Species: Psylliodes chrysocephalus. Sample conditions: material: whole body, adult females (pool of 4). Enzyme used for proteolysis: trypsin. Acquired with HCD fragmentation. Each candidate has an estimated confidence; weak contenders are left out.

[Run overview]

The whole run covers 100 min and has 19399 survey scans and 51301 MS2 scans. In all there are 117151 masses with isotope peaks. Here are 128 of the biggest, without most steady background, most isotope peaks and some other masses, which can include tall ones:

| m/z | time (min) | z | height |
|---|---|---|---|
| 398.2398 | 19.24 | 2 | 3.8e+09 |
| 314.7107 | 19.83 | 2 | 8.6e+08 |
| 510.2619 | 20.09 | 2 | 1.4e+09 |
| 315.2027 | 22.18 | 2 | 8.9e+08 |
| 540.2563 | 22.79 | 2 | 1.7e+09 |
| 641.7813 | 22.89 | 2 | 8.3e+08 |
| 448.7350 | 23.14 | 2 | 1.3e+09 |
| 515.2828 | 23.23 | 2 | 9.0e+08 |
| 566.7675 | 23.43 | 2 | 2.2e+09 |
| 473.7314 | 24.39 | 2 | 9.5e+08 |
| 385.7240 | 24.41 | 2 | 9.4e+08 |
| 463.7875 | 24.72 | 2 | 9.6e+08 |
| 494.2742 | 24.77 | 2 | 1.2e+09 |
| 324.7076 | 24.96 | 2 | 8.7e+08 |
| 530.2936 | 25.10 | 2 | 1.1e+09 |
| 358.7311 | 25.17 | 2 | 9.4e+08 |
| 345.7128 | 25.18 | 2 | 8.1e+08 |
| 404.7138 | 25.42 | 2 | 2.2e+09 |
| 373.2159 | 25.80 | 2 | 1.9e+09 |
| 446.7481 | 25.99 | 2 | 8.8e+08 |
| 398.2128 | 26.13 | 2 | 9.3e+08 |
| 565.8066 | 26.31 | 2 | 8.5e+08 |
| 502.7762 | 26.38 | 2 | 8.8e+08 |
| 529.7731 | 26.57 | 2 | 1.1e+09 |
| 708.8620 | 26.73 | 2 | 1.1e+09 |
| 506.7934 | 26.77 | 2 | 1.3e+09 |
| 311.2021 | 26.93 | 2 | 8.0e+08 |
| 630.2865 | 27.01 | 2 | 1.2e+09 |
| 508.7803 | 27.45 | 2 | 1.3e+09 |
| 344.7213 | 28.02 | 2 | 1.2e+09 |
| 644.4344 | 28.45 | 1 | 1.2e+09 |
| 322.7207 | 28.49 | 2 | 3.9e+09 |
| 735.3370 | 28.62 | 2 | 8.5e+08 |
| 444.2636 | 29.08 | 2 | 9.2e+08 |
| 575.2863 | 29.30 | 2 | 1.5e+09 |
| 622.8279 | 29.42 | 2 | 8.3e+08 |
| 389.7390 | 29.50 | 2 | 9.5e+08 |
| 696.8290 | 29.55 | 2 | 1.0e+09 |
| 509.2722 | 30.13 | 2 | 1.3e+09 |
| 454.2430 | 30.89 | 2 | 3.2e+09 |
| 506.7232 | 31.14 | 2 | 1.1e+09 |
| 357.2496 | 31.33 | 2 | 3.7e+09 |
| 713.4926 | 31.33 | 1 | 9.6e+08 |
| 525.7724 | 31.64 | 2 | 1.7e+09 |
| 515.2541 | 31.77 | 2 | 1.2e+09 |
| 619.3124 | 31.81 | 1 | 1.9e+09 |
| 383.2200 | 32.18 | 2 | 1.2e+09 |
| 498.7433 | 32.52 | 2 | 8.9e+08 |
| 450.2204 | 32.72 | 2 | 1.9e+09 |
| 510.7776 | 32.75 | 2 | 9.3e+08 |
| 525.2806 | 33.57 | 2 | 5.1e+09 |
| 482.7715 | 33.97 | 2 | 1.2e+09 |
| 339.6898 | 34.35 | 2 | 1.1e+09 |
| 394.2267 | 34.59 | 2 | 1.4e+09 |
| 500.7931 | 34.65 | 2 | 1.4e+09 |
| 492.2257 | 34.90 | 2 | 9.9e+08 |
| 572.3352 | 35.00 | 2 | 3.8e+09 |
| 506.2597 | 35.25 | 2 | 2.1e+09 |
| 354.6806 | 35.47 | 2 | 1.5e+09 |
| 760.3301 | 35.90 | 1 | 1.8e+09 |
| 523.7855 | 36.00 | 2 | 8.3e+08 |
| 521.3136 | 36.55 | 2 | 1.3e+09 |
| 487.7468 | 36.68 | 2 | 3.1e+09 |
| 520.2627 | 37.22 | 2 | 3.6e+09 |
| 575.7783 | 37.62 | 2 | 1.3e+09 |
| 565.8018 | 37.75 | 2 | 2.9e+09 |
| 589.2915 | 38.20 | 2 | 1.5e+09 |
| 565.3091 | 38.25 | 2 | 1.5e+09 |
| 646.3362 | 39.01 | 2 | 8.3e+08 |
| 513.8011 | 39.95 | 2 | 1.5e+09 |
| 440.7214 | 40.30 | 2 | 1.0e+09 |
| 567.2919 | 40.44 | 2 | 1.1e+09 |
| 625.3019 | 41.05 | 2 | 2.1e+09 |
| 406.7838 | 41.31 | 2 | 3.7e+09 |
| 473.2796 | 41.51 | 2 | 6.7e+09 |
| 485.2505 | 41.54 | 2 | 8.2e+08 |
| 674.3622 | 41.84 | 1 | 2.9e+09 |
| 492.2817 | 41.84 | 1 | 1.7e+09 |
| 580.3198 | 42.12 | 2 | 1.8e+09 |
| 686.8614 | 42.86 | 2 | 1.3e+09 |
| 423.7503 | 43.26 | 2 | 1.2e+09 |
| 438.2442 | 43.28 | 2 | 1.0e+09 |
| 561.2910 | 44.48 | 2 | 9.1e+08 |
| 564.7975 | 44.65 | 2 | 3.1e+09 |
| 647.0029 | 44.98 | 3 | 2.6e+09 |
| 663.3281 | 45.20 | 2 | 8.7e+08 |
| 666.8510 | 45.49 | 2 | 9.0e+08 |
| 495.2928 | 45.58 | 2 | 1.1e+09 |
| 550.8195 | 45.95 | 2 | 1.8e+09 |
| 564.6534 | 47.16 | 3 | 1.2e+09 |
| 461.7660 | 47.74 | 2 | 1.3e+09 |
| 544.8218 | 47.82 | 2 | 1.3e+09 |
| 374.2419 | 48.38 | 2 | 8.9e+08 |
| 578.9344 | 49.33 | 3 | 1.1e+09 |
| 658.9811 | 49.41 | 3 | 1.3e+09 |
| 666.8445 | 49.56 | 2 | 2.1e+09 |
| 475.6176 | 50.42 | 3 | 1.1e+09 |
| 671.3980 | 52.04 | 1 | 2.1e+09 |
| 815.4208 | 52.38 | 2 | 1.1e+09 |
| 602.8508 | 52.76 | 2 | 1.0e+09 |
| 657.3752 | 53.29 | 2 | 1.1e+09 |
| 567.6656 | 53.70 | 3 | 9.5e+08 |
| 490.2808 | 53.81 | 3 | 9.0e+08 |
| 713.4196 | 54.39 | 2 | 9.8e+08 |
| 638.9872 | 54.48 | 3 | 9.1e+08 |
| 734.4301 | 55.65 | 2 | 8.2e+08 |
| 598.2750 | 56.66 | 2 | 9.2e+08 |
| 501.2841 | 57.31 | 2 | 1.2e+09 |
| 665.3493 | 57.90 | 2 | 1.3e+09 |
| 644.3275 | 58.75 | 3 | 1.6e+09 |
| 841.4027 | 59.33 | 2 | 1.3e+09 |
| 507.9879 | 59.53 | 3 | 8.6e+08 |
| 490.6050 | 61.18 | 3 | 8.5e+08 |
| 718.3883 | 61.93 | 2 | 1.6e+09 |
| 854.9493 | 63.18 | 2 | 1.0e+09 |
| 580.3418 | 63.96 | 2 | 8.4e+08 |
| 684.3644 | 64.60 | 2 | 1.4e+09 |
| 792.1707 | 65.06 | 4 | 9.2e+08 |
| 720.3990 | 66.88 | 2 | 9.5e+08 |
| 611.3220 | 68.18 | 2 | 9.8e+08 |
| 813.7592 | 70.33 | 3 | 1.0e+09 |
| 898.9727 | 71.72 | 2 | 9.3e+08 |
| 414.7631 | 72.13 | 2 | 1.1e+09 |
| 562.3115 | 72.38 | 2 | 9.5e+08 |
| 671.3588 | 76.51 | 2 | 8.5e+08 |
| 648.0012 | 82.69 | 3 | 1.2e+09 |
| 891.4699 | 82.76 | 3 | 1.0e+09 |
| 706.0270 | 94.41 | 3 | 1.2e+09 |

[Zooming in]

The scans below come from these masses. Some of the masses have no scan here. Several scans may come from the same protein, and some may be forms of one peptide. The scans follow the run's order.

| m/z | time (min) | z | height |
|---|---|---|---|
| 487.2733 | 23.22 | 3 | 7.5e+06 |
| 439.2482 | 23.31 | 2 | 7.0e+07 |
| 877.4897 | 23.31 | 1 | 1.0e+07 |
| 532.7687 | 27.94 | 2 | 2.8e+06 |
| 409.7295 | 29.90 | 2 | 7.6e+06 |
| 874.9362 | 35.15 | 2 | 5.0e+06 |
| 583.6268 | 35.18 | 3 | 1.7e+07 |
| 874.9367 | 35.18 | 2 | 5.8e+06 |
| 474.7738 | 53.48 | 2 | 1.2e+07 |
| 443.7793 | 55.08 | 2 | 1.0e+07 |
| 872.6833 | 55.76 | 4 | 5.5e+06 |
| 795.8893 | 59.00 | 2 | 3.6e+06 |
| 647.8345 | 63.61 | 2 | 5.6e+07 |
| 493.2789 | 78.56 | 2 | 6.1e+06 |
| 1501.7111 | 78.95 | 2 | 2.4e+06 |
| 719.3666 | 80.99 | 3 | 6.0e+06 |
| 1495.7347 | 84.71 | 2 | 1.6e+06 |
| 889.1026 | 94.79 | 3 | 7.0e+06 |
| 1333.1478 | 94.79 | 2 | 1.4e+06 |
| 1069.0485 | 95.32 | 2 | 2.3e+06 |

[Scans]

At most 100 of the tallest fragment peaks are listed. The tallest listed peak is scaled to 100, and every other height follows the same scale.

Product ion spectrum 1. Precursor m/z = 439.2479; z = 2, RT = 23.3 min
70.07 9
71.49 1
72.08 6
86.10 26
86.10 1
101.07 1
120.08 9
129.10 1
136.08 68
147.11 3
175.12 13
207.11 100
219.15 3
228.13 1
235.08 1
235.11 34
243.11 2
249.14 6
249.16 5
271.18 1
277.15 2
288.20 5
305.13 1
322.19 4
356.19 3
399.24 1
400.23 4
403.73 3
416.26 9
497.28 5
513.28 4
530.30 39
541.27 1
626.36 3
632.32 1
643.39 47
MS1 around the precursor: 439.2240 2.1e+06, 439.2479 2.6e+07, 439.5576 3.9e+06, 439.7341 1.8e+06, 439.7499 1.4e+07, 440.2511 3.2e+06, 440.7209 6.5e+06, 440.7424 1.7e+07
Best candidate: AYLNQLR (prob. 99%)
From: NADH dehydrogenase [ubiquinone] 1 alpha subcomplex subunit 13 (PSYICH_LOCUS1500, A0A9P0CHZ6)
Labelled peaks: 86.10 is Imm-L/I; 101.07 is Imm-Q; 136.08 is Imm-Y; 175.12 is y1+; 207.11 is a2+; 228.13 is internal LN; 235.11 is b2+; 243.11 is internal NQ; 249.16 is internal YL-CO; 271.18 is y2-NH3+; 277.15 is internal YL; 288.20 is y2+; 322.19 is y5++; 356.19 is internal LNQ; 399.24 is y3-NH3+; 403.73 is y6++; 416.26 is y3+; 513.28 is y4-NH3+; 530.30 is y4+; 626.36 is y5-NH3+; 643.39 is y5+

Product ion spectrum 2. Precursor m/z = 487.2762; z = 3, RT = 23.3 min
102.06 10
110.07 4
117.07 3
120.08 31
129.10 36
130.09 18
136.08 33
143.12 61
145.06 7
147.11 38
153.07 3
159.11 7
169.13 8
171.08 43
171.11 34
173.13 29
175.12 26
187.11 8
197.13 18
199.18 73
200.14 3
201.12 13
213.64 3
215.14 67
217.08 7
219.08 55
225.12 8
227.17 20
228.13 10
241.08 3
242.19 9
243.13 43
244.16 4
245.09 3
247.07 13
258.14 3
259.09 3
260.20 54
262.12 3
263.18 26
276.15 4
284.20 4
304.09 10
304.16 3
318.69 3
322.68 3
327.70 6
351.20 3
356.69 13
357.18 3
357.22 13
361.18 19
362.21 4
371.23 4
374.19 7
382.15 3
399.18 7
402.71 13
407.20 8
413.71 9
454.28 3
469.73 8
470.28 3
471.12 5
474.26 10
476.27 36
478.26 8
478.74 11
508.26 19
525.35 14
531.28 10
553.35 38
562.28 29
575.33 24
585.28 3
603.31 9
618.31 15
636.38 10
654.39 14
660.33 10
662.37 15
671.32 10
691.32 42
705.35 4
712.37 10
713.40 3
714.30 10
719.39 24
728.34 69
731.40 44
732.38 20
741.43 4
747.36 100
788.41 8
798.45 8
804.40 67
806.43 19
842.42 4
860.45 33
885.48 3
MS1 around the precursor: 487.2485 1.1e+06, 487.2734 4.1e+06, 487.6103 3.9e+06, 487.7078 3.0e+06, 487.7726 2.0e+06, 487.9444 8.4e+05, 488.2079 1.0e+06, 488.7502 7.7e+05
Best candidate: SLRPVTSGSVSELK (prob. 99%)
From: Phosphoribosylformylglycinamidine synthase (PSYICH_LOCUS4758, A0A9P0CKA6)
Labelled peaks: 102.06 is Imm-E; 129.10 is y1-H2O+; 130.09 is y1-NH3+; 147.11 is y1+; 173.13 is a2+; 201.12 is b2+; 242.19 is y2-H2O+; 260.20 is y2+; 318.69 is b6-H2O++; 322.68 is y6-H2O++; 327.70 is b6++; 351.20 is y7-H2O++; 357.22 is b3+; 362.21 is b7-H2O++; 371.23 is y3-H2O+; 454.28 is b4+; 476.27 is y4+; 525.35 is a5+; 553.35 is b5+; 575.33 is y5+; 636.38 is b6-H2O+; 654.39 is b6+; 662.37 is y6+; 719.39 is y7+; 741.43 is b7+; 788.41 is y8-H2O+; 798.45 is b8+; 806.43 is y8+; 885.48 is b9+
Another precursor seems to contribute: LLSENIER, charge 2, m/z 487.27; its peaks: 175.12 is y1+; 227.17 is b2+; 304.16 is y2+; 531.28 is y4+; 660.33 is y5+; 747.36 is y6+; 860.45 is y7+

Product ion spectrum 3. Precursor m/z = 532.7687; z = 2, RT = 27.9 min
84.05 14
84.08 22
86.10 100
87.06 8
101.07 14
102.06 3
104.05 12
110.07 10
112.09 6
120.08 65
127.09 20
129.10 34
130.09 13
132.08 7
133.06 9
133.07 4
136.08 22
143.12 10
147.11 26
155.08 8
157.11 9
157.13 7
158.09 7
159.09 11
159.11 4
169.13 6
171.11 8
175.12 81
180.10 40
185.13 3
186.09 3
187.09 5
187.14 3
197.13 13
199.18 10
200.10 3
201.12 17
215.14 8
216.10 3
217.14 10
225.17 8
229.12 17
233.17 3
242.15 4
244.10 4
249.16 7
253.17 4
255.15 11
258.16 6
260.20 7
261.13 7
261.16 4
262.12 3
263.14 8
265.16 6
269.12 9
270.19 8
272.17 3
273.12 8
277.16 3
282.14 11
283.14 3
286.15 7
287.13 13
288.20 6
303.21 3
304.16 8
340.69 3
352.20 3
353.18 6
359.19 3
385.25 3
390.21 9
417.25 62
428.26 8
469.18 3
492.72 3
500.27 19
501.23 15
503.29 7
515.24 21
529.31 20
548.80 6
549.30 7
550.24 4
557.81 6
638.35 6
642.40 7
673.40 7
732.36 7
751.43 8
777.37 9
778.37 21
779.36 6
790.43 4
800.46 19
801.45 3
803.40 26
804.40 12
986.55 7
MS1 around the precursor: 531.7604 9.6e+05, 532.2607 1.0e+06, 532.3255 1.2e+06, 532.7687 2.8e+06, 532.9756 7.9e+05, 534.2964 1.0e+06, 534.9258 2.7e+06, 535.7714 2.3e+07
Best candidate: LM[Oxidation]ANVEGWK isolated at M+1 (prob. 35%)
From: NADH dehydrogenase [ubiquinone] 1 alpha subcomplex subunit 13 (PSYICH_LOCUS1500, A0A9P0CHZ6), if the peptide is right
Labelled peaks: 84.05 is Imm-E-H2O; 84.08 is Imm-K-NH3; 86.10 is Imm-L/I; 87.06 is Imm-N; 102.06 is Imm-E; 104.05 is Imm-M; 129.10 is y1-H2O+; 130.09 is y1-NH3+; 147.11 is y1+; 159.09 is Imm-W; 197.13 is b2-CH4SO+; 261.13 is b2+; 390.21 is y3+; 500.27 is precursor-CH4SO++; 732.36 is y6+; 803.40 is y7+

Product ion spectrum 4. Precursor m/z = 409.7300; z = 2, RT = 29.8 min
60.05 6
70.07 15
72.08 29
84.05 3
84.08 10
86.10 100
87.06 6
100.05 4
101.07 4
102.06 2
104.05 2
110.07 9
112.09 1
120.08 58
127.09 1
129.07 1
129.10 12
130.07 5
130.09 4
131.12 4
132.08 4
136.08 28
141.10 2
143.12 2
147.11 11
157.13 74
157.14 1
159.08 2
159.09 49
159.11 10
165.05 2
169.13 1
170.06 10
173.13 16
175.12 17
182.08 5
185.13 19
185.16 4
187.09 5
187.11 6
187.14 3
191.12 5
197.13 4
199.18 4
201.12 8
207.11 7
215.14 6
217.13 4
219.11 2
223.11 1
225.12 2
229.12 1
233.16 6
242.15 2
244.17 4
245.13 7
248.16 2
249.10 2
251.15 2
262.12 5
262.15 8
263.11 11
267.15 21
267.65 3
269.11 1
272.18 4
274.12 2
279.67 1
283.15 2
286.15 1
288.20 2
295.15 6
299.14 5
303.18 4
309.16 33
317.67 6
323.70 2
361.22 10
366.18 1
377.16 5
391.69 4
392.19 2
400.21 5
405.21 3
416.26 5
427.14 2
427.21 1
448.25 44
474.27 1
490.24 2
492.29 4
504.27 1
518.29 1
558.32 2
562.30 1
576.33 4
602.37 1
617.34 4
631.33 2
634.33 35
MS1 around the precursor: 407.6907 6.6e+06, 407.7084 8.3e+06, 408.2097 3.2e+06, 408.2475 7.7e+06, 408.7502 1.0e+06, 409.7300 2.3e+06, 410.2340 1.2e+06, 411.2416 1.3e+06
Best candidate: ALWSVSR (prob. 60%)
From: Armadillo repeat-containing protein gudu (PSYICH_LOCUS2735, A0A9P0G826), if the peptide is right
Labelled peaks: 60.05 is Imm-S; 72.08 is Imm-V; 86.10 is Imm-L/I; 112.09 is Imm-R-NH3; 157.13 is a2+; 159.09 is Imm-W; 159.11 is internal SV-CO; 175.12 is y1+; 185.13 is b2+; 187.11 is internal SV; 245.13 is y2-NH3+; 262.15 is y2+; 274.12 is internal WS; 309.16 is y5-NH3++; 317.67 is y5++; 361.22 is y3+; 448.25 is y4+; 634.33 is y5+

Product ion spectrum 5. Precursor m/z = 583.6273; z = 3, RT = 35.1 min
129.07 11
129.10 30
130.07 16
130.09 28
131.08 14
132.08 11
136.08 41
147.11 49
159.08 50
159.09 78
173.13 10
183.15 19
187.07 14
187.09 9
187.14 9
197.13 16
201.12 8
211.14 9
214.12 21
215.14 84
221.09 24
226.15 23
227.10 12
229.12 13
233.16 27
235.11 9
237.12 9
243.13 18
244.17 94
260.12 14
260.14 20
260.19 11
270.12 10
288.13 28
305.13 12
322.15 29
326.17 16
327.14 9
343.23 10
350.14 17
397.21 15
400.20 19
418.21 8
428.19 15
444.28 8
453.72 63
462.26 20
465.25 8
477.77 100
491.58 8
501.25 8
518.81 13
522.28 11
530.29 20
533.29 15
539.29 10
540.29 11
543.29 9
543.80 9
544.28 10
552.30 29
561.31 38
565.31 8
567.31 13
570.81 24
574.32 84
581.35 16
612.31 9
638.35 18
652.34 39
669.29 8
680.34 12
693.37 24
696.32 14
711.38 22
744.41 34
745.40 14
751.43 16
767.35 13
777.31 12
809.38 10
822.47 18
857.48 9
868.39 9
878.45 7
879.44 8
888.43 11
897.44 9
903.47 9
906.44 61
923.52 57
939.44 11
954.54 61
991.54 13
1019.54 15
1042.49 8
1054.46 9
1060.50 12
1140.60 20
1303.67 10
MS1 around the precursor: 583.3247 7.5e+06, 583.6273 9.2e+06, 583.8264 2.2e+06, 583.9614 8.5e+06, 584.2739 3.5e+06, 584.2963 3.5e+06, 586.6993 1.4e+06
Best candidate: TGTWYGEPIYHTVPK (prob. 99%)
From: NADH dehydrogenase [ubiquinone] 1 alpha subcomplex subunit 13 (PSYICH_LOCUS1500, A0A9P0CHZ6)
Labelled peaks: 129.10 is y1-H2O+; 130.09 is y1-NH3+; 131.08 is a2+; 136.08 is Imm-Y; 147.11 is y1+; 159.08 is b2+; 159.09 is Imm-W; 226.15 is y2-H2O+; 244.17 is y2+; 260.12 is b3+; 343.23 is y3+; 350.14 is internal YGE; 397.21 is internal GEPI; 428.19 is b4-H2O+; 444.28 is y4+; 477.77 is y8++; 501.25 is internal YHTV; 533.29 is y9-H2O++; 570.81 is y10++; 612.31 is internal PIYHT; 652.34 is y11++; 711.38 is internal PIYHTV; 744.41 is y6+; 777.31 is b7-H2O+; 857.48 is y7+; 954.54 is y8+; 1140.60 is y10+; 1303.67 is y11+

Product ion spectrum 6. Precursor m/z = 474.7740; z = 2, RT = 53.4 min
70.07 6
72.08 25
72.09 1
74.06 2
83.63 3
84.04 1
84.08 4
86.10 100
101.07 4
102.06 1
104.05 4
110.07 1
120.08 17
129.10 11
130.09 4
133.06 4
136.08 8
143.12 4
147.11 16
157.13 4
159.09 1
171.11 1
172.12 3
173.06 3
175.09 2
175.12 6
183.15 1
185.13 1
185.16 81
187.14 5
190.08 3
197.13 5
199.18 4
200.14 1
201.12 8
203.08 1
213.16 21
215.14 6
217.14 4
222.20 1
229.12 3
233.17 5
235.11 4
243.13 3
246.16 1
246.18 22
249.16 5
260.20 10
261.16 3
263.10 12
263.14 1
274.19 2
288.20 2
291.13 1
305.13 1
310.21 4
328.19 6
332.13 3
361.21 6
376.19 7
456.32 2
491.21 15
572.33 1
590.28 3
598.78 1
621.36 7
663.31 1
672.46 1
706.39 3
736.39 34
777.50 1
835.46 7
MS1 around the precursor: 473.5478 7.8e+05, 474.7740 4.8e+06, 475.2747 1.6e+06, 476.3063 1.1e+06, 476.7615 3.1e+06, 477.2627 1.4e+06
Best candidate: LVDFLDVK (prob. 99%)
From: Armadillo repeat-containing protein gudu (PSYICH_LOCUS2735, A0A9P0G826)
Labelled peaks: 72.08 is Imm-V; 84.08 is Imm-K-NH3; 86.10 is Imm-L/I; 120.08 is Imm-F; 129.10 is y1-H2O+; 130.09 is y1-NH3+; 147.11 is y1+; 185.16 is a2+; 201.12 is internal LD-CO; 213.16 is b2+; 229.12 is internal LD; 233.17 is internal FL-CO; 235.11 is internal DF-CO; 246.18 is y2+; 261.16 is internal FL; 263.10 is internal DF; 328.19 is b3+; 361.21 is y3+; 376.19 is internal DFL; 491.21 is internal DFLD; 621.36 is y5+; 736.39 is y6+; 835.46 is y7+

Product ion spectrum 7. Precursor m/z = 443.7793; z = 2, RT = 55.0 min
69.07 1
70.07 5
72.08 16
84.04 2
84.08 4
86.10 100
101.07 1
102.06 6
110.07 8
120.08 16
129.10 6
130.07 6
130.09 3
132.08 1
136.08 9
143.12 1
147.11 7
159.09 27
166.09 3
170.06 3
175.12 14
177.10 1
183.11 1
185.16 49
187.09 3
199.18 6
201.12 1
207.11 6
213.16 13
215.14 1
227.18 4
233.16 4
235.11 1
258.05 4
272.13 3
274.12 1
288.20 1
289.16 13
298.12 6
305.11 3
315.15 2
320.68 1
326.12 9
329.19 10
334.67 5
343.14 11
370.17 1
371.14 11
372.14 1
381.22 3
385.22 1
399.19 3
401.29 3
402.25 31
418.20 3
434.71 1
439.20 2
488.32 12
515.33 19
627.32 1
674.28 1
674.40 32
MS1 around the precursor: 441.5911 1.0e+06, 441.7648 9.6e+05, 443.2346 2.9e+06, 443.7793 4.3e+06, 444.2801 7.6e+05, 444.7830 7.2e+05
Best candidate: LVWSLLR (prob. 95%)
From: Armadillo repeat-containing protein gudu (PSYICH_LOCUS2735, A0A9P0G826)
Labelled peaks: 72.08 is Imm-V; 86.10 is Imm-L/I; 159.09 is Imm-W; 175.12 is y1+; 183.11 is internal SL-H2O; 185.16 is a2+; 199.18 is internal LL-CO; 201.12 is internal SL; 213.16 is b2+; 227.18 is internal LL; 274.12 is internal WS; 288.20 is y2+; 329.19 is y5-NH3++; 401.29 is y3+; 488.32 is y4+; 674.40 is y5+

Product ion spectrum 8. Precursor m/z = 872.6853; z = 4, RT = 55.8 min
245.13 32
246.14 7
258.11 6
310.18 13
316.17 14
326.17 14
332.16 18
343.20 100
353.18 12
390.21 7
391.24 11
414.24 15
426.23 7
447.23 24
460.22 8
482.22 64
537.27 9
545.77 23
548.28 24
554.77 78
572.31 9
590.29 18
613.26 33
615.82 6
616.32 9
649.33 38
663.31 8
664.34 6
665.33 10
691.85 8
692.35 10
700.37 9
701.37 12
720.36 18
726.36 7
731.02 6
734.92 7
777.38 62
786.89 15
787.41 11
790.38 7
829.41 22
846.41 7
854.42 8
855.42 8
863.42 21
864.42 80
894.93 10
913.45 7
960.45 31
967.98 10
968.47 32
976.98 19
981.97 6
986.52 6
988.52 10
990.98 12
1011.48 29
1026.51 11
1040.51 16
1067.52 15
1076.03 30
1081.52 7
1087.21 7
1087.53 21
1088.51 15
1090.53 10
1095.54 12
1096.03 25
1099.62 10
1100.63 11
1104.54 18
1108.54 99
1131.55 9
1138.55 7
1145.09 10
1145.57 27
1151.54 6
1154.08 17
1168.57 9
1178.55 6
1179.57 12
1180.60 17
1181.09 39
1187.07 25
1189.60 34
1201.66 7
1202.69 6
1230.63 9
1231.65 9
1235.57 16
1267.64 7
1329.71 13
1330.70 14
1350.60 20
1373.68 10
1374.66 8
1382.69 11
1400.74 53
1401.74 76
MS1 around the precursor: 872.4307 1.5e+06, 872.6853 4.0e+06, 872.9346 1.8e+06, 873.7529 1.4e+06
Best candidate: QVPTESHLIFTAETHNFPTGVAPFSGATTGTGGR isolated at M+2 (prob. 90%)
From: Phosphoribosylformylglycinamidine synthase (PSYICH_LOCUS4758, A0A9P0CKA6)
Labelled peaks: 245.13 is internal FP; 316.17 is internal APF; 332.16 is internal PFS; 390.21 is y4+; 426.23 is b4+; 447.23 is y5+; 460.22 is internal NFPT; 537.27 is b5-H2O+; 545.77 is y12-H2O++; 548.28 is y6+; 554.77 is y12++; 590.29 is y13++; 649.33 is y7+; 720.36 is y8+; 777.38 is y9+; 864.42 is y10+; 894.93 is b16-NH3++; 967.98 is b17-H2O++; 968.47 is b17-NH3++; 976.98 is b17++; 1011.48 is y11+; 1067.52 is b19-NH3++; 1076.03 is b19++; 1081.52 is y22++; 1090.53 is y12-H2O+; 1095.54 is b20-H2O++; 1096.03 is b20-NH3++; 1104.54 is b20++; 1108.54 is y12+; 1145.57 is b21-NH3++; 1154.08 is b21++; 1179.57 is y13+; 1181.09 is b22-NH3++; 1189.60 is b22++

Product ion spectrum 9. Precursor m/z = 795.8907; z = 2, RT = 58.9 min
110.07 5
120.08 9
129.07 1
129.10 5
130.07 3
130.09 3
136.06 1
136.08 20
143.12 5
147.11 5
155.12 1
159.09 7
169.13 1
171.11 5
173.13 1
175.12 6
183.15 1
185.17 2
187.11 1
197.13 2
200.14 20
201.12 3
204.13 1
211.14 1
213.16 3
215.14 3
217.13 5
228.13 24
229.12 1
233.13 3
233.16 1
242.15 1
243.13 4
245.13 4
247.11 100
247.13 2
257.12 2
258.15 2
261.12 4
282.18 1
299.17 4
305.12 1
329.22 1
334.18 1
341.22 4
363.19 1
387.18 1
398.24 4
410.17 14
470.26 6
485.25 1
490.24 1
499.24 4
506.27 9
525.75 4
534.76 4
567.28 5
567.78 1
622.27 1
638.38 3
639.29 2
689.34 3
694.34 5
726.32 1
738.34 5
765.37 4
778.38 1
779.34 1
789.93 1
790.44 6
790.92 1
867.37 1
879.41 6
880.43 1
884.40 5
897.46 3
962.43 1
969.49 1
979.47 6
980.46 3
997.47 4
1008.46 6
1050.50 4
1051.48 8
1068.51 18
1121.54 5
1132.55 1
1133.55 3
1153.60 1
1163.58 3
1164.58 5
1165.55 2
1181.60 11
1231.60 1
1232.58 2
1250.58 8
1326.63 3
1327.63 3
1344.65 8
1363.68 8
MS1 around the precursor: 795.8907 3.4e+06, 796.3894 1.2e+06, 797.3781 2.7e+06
Best candidate: QLEMHSASLAIYPM (prob. 99%)
From: NADH dehydrogenase [ubiquinone] 1 alpha subcomplex subunit 13 (PSYICH_LOCUS1500, A0A9P0CHZ6)
Labelled peaks: 110.07 is Imm-H; 136.08 is Imm-Y; 173.13 is internal SL-CO; 201.12 is internal SL; 215.14 is internal LE-CO; 233.13 is internal YP-CO; 242.15 is b2+; 243.13 is internal LE; 247.11 is y2+; 261.12 is internal YP; 410.17 is y3+; 490.24 is b9-H2O++; 499.24 is b9++; 525.75 is b10-H2O++; 534.76 is b10++; 622.27 is b5-NH3+; 639.29 is b5+; 726.32 is b6+; 779.34 is b7-H2O+; 867.37 is b8-NH3+; 884.40 is b8+; 969.49 is a9+; 979.47 is b9-H2O+; 980.46 is b9-NH3+; 997.47 is b9+; 1050.50 is b10-H2O+; 1051.48 is b10-NH3+; 1068.51 is b10+; 1153.60 is a11+; 1163.58 is b11-H2O+; 1164.58 is b11-NH3+; 1181.60 is b11+; 1326.63 is b12-H2O+; 1327.63 is b12-NH3+; 1344.65 is b12+

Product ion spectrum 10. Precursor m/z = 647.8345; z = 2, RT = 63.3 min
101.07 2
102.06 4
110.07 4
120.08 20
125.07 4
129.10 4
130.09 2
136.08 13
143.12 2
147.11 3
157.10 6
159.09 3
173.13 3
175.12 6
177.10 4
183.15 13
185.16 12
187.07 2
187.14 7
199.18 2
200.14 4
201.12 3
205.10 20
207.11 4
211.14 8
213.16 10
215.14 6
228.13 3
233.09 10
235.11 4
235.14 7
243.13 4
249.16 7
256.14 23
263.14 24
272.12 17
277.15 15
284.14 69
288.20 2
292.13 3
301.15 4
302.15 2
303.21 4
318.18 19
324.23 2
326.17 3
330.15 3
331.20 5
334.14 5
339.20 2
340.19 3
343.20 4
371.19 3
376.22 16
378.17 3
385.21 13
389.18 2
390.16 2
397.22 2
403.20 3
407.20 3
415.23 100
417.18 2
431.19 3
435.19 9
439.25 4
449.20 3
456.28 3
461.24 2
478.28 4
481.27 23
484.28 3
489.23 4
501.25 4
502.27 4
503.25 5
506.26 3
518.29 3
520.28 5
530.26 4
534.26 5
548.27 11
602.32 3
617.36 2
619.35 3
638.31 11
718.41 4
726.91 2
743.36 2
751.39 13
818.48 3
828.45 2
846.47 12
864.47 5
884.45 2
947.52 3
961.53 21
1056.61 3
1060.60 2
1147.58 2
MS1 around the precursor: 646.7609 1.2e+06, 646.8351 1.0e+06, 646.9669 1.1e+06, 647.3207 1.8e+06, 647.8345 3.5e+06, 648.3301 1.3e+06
Best candidate: FGEPLLC[Carbamidomethyl]GFVR (prob. 99%)
From: Phosphoribosylformylglycinamidine synthase (PSYICH_LOCUS4758, A0A9P0CKA6)
Labelled peaks: 102.06 is Imm-E; 120.08 is Imm-F; 175.12 is y1+; 177.10 is a2+; 205.10 is b2+; 334.14 is b3+; 403.20 is a4+; 431.19 is b4+; 478.28 is y4+; 481.27 is y8++; 638.31 is y5+; 751.39 is y6+; 864.47 is y7+; 961.53 is y8+; 1147.58 is y10+

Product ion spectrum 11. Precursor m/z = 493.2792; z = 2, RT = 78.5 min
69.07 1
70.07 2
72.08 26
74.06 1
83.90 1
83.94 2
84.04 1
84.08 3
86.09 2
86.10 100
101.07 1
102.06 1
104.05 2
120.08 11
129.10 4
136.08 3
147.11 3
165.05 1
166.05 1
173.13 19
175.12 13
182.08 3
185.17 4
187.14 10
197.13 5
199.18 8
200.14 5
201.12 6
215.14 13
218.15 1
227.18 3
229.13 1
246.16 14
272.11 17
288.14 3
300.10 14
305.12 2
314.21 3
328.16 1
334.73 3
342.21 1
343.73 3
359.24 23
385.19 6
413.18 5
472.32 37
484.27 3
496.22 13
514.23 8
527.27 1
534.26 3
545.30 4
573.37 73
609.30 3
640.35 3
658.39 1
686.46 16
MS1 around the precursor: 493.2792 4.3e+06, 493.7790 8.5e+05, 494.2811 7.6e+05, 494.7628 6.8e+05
Best candidate: C[Pyro-carbamidomethyl]GVITLLAR (prob. 70%)
From: Armadillo repeat-containing protein gudu (PSYICH_LOCUS2735, A0A9P0G826), if the peptide is right
Labelled peaks: 72.08 is Imm-V; 74.06 is Imm-T; 86.10 is Imm-L/I; 175.12 is y1+; 187.14 is internal IT-CO; 197.13 is internal IT-H2O; 199.18 is internal LL-CO; 215.14 is internal IT; 227.18 is internal LL; 229.13 is y2-NH3+; 246.16 is y2+; 272.11 is a3+; 300.10 is b3+; 314.21 is internal VIT; 334.73 is y6-H2O++; 342.21 is y3-NH3+; 343.73 is y6++; 359.24 is y3+; 385.19 is a4+; 413.18 is b4+; 472.32 is y4+; 484.27 is precursor-H2O++; 496.22 is b5-H2O+; 514.23 is b5+; 573.37 is y5+; 686.46 is y6+

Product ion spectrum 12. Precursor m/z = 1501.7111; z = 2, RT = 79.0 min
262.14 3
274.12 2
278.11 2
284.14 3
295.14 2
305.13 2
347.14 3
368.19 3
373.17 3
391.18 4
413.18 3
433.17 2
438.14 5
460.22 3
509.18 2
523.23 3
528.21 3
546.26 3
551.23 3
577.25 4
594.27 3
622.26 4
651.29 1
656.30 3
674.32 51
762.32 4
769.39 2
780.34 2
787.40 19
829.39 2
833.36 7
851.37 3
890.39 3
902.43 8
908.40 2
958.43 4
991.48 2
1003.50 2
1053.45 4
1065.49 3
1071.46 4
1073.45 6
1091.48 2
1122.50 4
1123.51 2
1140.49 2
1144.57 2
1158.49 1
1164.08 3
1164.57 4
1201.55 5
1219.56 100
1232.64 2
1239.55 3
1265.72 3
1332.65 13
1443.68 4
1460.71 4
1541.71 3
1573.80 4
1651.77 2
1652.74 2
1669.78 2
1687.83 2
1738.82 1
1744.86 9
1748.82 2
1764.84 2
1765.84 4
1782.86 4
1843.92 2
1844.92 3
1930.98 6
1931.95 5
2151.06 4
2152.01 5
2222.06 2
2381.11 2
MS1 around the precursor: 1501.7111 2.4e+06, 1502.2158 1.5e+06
Best candidate: GGYC[Carbamidomethyl]IAGTAGYSVGNLQIPGYDLPWEDK isolated at M+1 (prob. 99%)
From: Phosphoribosylformylglycinamidine synthase (PSYICH_LOCUS4758, A0A9P0CKA6)
Labelled peaks: 262.14 is y2+; 274.12 is internal C[Carbamidomethyl]I; 278.11 is b3+; 284.14 is internal PW; 373.17 is y3-H2O+; 391.18 is y3+; 433.17 is internal PGYD; 438.14 is b4+; 523.23 is a5+; 528.21 is internal PWED; 546.26 is internal PGYDL; 551.23 is b5+; 594.27 is a6+; 622.26 is b6+; 656.30 is y5-H2O+; 674.32 is y5+; 762.32 is b8-H2O+; 769.39 is y6-H2O+; 780.34 is b8+; 787.40 is y6+; 833.36 is b9-H2O+; 851.37 is b9+; 890.39 is b10-H2O+; 902.43 is y7+; 1053.45 is b11-H2O+; 1065.49 is y8+; 1071.46 is b11+; 1158.49 is b12+; 1201.55 is y10-H2O+; 1219.56 is y10+; 1239.55 is b13-H2O+; 1332.65 is y11+; 1443.68 is y12-NH3+; 1460.71 is y12+; 1541.71 is b16+; 1573.80 is y13+; 1651.77 is b17-H2O+; 1652.74 is b17-NH3+; 1669.78 is b17+; 1687.83 is y14+; 1744.86 is y15+; 1764.84 is b18-H2O+; 1765.84 is b18-H2O+ isotope; 1782.86 is b18+; 1843.92 is y16+; 1844.92 is y16+ isotope; 2151.06 is y19+; 2222.06 is y20+

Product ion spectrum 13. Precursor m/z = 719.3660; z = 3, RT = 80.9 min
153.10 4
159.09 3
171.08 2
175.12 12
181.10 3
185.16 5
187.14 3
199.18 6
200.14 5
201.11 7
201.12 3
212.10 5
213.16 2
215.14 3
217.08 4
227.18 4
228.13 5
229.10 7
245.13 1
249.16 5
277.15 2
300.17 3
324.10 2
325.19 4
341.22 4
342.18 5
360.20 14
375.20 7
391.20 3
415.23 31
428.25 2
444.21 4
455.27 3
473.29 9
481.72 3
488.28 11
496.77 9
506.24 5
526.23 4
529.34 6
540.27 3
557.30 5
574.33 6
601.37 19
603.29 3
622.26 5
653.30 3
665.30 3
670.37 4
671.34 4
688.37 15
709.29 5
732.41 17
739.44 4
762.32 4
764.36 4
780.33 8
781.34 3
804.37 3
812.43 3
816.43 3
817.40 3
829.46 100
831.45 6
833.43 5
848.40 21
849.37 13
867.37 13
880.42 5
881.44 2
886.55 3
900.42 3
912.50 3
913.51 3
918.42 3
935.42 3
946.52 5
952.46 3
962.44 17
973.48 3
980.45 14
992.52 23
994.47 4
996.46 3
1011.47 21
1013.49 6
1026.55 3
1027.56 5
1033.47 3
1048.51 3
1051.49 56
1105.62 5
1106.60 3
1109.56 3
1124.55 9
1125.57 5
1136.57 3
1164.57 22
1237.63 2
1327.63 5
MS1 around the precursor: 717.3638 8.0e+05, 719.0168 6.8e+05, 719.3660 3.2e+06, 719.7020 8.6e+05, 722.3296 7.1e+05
Best candidate: [Gln->pyro-Glu]-QLEMHSASLAIYPMLLAER (prob. 99%)
From: NADH dehydrogenase [ubiquinone] 1 alpha subcomplex subunit 13 (PSYICH_LOCUS1500, A0A9P0CHZ6)
Labelled peaks: 175.12 is y1+; 199.18 is internal LL-CO; 201.11 is internal PM-CO; 201.12 is internal SL; 227.18 is internal LL; 229.10 is internal PM; 245.13 is internal ML; 249.16 is internal IY-CO; 277.15 is internal IY; 342.18 is internal PML; 375.20 is y3+; 415.23 is y7++; 455.27 is internal PMLL; 481.72 is b9-H2O++; 488.28 is y4+; 496.77 is y8++; 601.37 is y5+; 622.26 is b5+; 709.29 is b6+; 732.41 is y6+; 762.32 is b7-H2O+; 780.33 is b7+; 812.43 is y7-NH3+; 829.46 is y7+; 867.37 is b8+; 952.46 is a9+; 962.44 is b9-H2O+; 980.45 is b9+; 992.52 is y8+; 1033.47 is b10-H2O+; 1051.49 is b10+; 1164.57 is b11+; 1327.63 is b12+

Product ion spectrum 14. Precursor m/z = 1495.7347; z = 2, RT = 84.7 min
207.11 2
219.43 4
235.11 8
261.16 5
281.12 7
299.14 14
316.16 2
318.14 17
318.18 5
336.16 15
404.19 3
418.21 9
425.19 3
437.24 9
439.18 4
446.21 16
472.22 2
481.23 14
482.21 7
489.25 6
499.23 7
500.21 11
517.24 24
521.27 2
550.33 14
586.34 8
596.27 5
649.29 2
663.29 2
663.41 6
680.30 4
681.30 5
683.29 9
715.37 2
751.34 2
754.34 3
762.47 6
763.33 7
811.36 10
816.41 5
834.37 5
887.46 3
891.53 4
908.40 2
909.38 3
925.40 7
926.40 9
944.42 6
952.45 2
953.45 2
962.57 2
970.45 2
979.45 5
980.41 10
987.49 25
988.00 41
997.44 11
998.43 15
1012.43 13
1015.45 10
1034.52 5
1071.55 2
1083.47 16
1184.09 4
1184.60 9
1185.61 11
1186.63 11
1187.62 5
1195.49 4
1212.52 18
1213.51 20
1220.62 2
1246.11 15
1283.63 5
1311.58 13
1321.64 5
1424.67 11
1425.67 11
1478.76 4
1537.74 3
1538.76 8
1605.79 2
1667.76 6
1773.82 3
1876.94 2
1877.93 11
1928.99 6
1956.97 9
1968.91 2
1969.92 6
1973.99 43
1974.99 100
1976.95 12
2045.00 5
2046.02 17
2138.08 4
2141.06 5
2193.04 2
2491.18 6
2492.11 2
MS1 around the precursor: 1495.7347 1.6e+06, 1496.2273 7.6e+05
Best candidate: SFTYPSNFAPPLEILVEASNGASDYGNK isolated at M+2 (prob. 90%)
From: Phosphoribosylformylglycinamidine synthase (PSYICH_LOCUS4758, A0A9P0CKA6)
Labelled peaks: 207.11 is a2+; 235.11 is b2+; 261.16 is y2+; 281.12 is internal PSN-H2O; 299.14 is internal PSN; 318.14 is b3-H2O+; 318.18 is y3+; 336.16 is b3+; 437.24 is internal PPLE; 446.21 is internal PSNF; 481.23 is y4+; 499.23 is b4+; 517.24 is internal PSNFA; 550.33 is internal PPLEI; 596.27 is b5+; 663.41 is internal PPLEIL; 683.29 is b6+; 754.34 is y7+; 811.36 is y8+; 925.40 is y9+; 926.40 is b8-H2O+; 944.42 is b8+; 987.49 is y19++; 988.00 is y19++ isotope; 997.44 is b9-H2O+; 998.43 is b9-NH3+; 1012.43 is y10+; 1015.45 is b9+; 1083.47 is y11+; 1195.49 is y12-NH3+; 1212.52 is y12+; 1213.51 is y12+ isotope; 1311.58 is y13+; 1424.67 is y14+; 1425.67 is y14+ isotope; 1537.74 is y15+; 1876.94 is y18+; 1956.97 is y19-NH3+; 1973.99 is y19+; 1974.99 is y19+ isotope; 2045.00 is y20+; 2046.02 is b19-H2O+; 2491.18 is b24-NH3+

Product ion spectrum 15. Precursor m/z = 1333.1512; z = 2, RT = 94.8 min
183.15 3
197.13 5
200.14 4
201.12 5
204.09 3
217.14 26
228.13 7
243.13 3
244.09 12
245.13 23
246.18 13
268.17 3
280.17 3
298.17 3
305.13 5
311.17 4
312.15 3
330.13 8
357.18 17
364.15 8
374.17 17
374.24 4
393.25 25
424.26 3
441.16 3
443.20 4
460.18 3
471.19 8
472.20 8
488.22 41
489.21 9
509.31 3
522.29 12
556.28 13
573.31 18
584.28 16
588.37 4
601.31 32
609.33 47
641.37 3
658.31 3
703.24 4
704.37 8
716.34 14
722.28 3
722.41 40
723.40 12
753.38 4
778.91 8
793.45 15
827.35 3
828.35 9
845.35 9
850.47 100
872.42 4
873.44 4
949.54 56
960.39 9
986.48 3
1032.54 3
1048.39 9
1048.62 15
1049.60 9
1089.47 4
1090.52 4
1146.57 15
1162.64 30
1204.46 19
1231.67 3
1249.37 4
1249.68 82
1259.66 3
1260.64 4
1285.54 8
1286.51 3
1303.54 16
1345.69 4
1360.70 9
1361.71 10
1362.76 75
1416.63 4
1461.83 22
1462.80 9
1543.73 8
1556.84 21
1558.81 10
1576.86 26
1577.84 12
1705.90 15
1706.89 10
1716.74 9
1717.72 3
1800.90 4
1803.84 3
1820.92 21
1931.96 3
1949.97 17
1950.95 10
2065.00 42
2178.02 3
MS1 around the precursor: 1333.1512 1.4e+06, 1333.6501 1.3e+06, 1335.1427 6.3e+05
Best candidate: MLENIDEDEDVLSNVVGALSEFVK (prob. 99%)
From: Armadillo repeat-containing protein gudu (PSYICH_LOCUS2735, A0A9P0G826)
Labelled peaks: 200.14 is internal NI-CO; 201.12 is internal LS; 217.14 is a2+; 228.13 is internal NI; 243.13 is internal LE; 244.09 is internal EN; 245.13 is b2+; 246.18 is y2+; 357.18 is internal LEN; 364.15 is internal SEF; 374.17 is b3+; 393.25 is y3+; 471.19 is b4-NH3+; 472.20 is internal ENID; 488.22 is b4+; 522.29 is y4+; 573.31 is a5+; 584.28 is b5-NH3+; 601.31 is b5+; 609.33 is y5+; 716.34 is b6+; 722.41 is y6+; 793.45 is y7+; 827.35 is b7-H2O+; 828.35 is b7-NH3+; 850.47 is y8+; 949.54 is y9+; 960.39 is b8+; 1048.62 is y10+; 1146.57 is y21++; 1162.64 is y11+; 1204.46 is b10+; 1231.67 is y12-H2O+; 1249.68 is y12+; 1285.54 is b11-H2O+; 1286.51 is b11-NH3+; 1303.54 is b11+; 1362.76 is y13+; 1416.63 is b12+; 1461.83 is y14+; 1576.86 is y15+; 1705.90 is y16+; 1716.74 is b15+; 1820.92 is y17+; 1931.96 is y18-H2O+; 1949.97 is y18+; 2065.00 is y19+

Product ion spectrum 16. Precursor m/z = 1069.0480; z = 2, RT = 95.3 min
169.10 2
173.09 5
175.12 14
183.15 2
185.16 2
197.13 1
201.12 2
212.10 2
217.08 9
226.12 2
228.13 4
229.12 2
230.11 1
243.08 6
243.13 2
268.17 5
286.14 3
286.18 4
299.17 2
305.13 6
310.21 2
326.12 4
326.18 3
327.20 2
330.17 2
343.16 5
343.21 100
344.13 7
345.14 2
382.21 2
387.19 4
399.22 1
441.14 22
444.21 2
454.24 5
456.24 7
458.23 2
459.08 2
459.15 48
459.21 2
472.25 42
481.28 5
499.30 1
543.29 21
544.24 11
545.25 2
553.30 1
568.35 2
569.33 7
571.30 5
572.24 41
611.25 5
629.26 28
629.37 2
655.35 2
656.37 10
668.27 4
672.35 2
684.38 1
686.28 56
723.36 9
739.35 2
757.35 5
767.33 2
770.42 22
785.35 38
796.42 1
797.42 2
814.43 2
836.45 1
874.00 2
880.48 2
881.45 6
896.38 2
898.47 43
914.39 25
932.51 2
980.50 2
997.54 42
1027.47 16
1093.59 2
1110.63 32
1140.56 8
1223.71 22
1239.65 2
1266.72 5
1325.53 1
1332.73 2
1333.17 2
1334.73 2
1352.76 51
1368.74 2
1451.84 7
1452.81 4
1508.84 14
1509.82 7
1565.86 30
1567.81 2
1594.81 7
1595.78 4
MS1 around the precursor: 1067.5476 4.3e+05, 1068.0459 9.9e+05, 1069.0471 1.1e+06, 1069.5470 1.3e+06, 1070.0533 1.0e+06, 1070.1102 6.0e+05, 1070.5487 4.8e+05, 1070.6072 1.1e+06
Best candidate: C[Pyro-carbamidomethyl]VTDLGGVELLVQNLAEPAR (prob. 75%)
From: Armadillo repeat-containing protein gudu (PSYICH_LOCUS2735, A0A9P0G826), if the peptide is right
Labelled peaks: 169.10 is internal PA; 175.12 is y1+; 201.12 is internal VT; 217.08 is internal TD; 228.13 is internal VQ; 229.12 is internal DL; 243.08 is b2+; 243.13 is internal EL; 299.17 is internal NLA; 326.12 is b3-H2O+; 326.18 is y3-NH3+; 327.20 is internal LGGV; 330.17 is internal TDL; 343.21 is y3+; 344.13 is b3+; 387.19 is internal TDLG; 399.22 is internal GVEL; 441.14 is b4-H2O+; 454.24 is y4-H2O+; 459.15 is b4+; 472.25 is y4+; 543.29 is y5+; 572.24 is b5+; 611.25 is b6-H2O+; 629.26 is b6+; 656.37 is y6+; 668.27 is b7-H2O+; 686.28 is b7+; 757.35 is a8+; 767.33 is b8-H2O+; 770.42 is y7+; 785.35 is b8+; 881.45 is y8-NH3+; 896.38 is b9-H2O+; 898.47 is y8+; 914.39 is b9+; 997.54 is y9+; 1027.47 is b10+; 1093.59 is y10-NH3+; 1110.63 is y10+; 1140.56 is b11+; 1223.71 is y11+; 1352.76 is y12+; 1508.84 is y14+; 1565.86 is y15+; 1594.81 is b15+

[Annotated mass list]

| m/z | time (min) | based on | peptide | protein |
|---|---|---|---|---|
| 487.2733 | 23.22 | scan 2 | SLRPVTSGSVSELK | Phosphoribosylformylglycinamidine synthase (A0A9P0CKA6) |
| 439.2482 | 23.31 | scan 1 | AYLNQLR | NADH dehydrogenase [ubiquinone] 1 alpha subcomplex subunit 13 (A0A9P0CHZ6) |
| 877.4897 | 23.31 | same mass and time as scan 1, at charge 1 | AYLNQLR | NADH dehydrogenase [ubiquinone] 1 alpha subcomplex subunit 13 (A0A9P0CHZ6) |
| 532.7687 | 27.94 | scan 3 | LM[Oxidation]ANVEGWK isolated at M+1 (only a guess) | NADH dehydrogenase [ubiquinone] 1 alpha subcomplex subunit 13 (A0A9P0CHZ6), if the peptide is right |
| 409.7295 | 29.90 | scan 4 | ALWSVSR (uncertain) | Armadillo repeat-containing protein gudu (A0A9P0G826), if the peptide is right |
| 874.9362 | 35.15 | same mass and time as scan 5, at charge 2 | TGTWYGEPIYHTVPK | NADH dehydrogenase [ubiquinone] 1 alpha subcomplex subunit 13 (A0A9P0CHZ6) |
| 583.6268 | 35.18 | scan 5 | TGTWYGEPIYHTVPK | NADH dehydrogenase [ubiquinone] 1 alpha subcomplex subunit 13 (A0A9P0CHZ6) |
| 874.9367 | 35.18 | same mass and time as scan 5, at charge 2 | TGTWYGEPIYHTVPK | NADH dehydrogenase [ubiquinone] 1 alpha subcomplex subunit 13 (A0A9P0CHZ6) |
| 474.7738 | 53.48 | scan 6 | LVDFLDVK | Armadillo repeat-containing protein gudu (A0A9P0G826) |
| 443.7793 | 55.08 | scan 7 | LVWSLLR | Armadillo repeat-containing protein gudu (A0A9P0G826) |
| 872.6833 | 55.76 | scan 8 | QVPTESHLIFTAETHNFPTGVAPFSGATTGTGGR isolated at M+2 | Phosphoribosylformylglycinamidine synthase (A0A9P0CKA6) |
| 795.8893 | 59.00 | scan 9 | QLEMHSASLAIYPM | NADH dehydrogenase [ubiquinone] 1 alpha subcomplex subunit 13 (A0A9P0CHZ6) |
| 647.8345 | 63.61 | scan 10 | FGEPLLC[Carbamidomethyl]GFVR | Phosphoribosylformylglycinamidine synthase (A0A9P0CKA6) |
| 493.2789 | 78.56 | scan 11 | C[Pyro-carbamidomethyl]GVITLLAR (uncertain) | Armadillo repeat-containing protein gudu (A0A9P0G826), if the peptide is right |
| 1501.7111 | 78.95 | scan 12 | GGYC[Carbamidomethyl]IAGTAGYSVGNLQIPGYDLPWEDK isolated at M+1 | Phosphoribosylformylglycinamidine synthase (A0A9P0CKA6) |
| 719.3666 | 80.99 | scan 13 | [Gln->pyro-Glu]-QLEMHSASLAIYPMLLAER | NADH dehydrogenase [ubiquinone] 1 alpha subcomplex subunit 13 (A0A9P0CHZ6) |
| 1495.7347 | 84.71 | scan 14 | SFTYPSNFAPPLEILVEASNGASDYGNK isolated at M+2 | Phosphoribosylformylglycinamidine synthase (A0A9P0CKA6) |
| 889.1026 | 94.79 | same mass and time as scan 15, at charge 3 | MLENIDEDEDVLSNVVGALSEFVK | Armadillo repeat-containing protein gudu (A0A9P0G826) |
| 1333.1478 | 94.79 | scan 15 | MLENIDEDEDVLSNVVGALSEFVK | Armadillo repeat-containing protein gudu (A0A9P0G826) |
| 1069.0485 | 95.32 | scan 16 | C[Pyro-carbamidomethyl]VTDLGGVELLVQNLAEPAR (uncertain) | Armadillo repeat-containing protein gudu (A0A9P0G826), if the peptide is right |

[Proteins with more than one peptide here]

- Scans 1, 5, 9 and 13: 4 peptides of NADH dehydrogenase [ubiquinone] 1 alpha subcomplex subunit 13 (PSYICH_LOCUS1500, A0A9P0CHZ6). These scans cover residues 62-80, 83-89 and 107-121 of its 151 residues. Scan 3 may belong here too.
- Scans 2, 8, 10, 12 and 14: 5 peptides of Phosphoribosylformylglycinamidine synthase (PSYICH_LOCUS4758, A0A9P0CKA6). These scans cover residues 10-57 and 67-133 of its 1044 residues.
- Scans 6, 7 and 15: 3 peptides of Armadillo repeat-containing protein gudu (PSYICH_LOCUS2735, A0A9P0G826). These scans cover residues 182-189, 371-394 and 451-457 of its 663 residues. Scans 4, 11 and 16 may belong here too.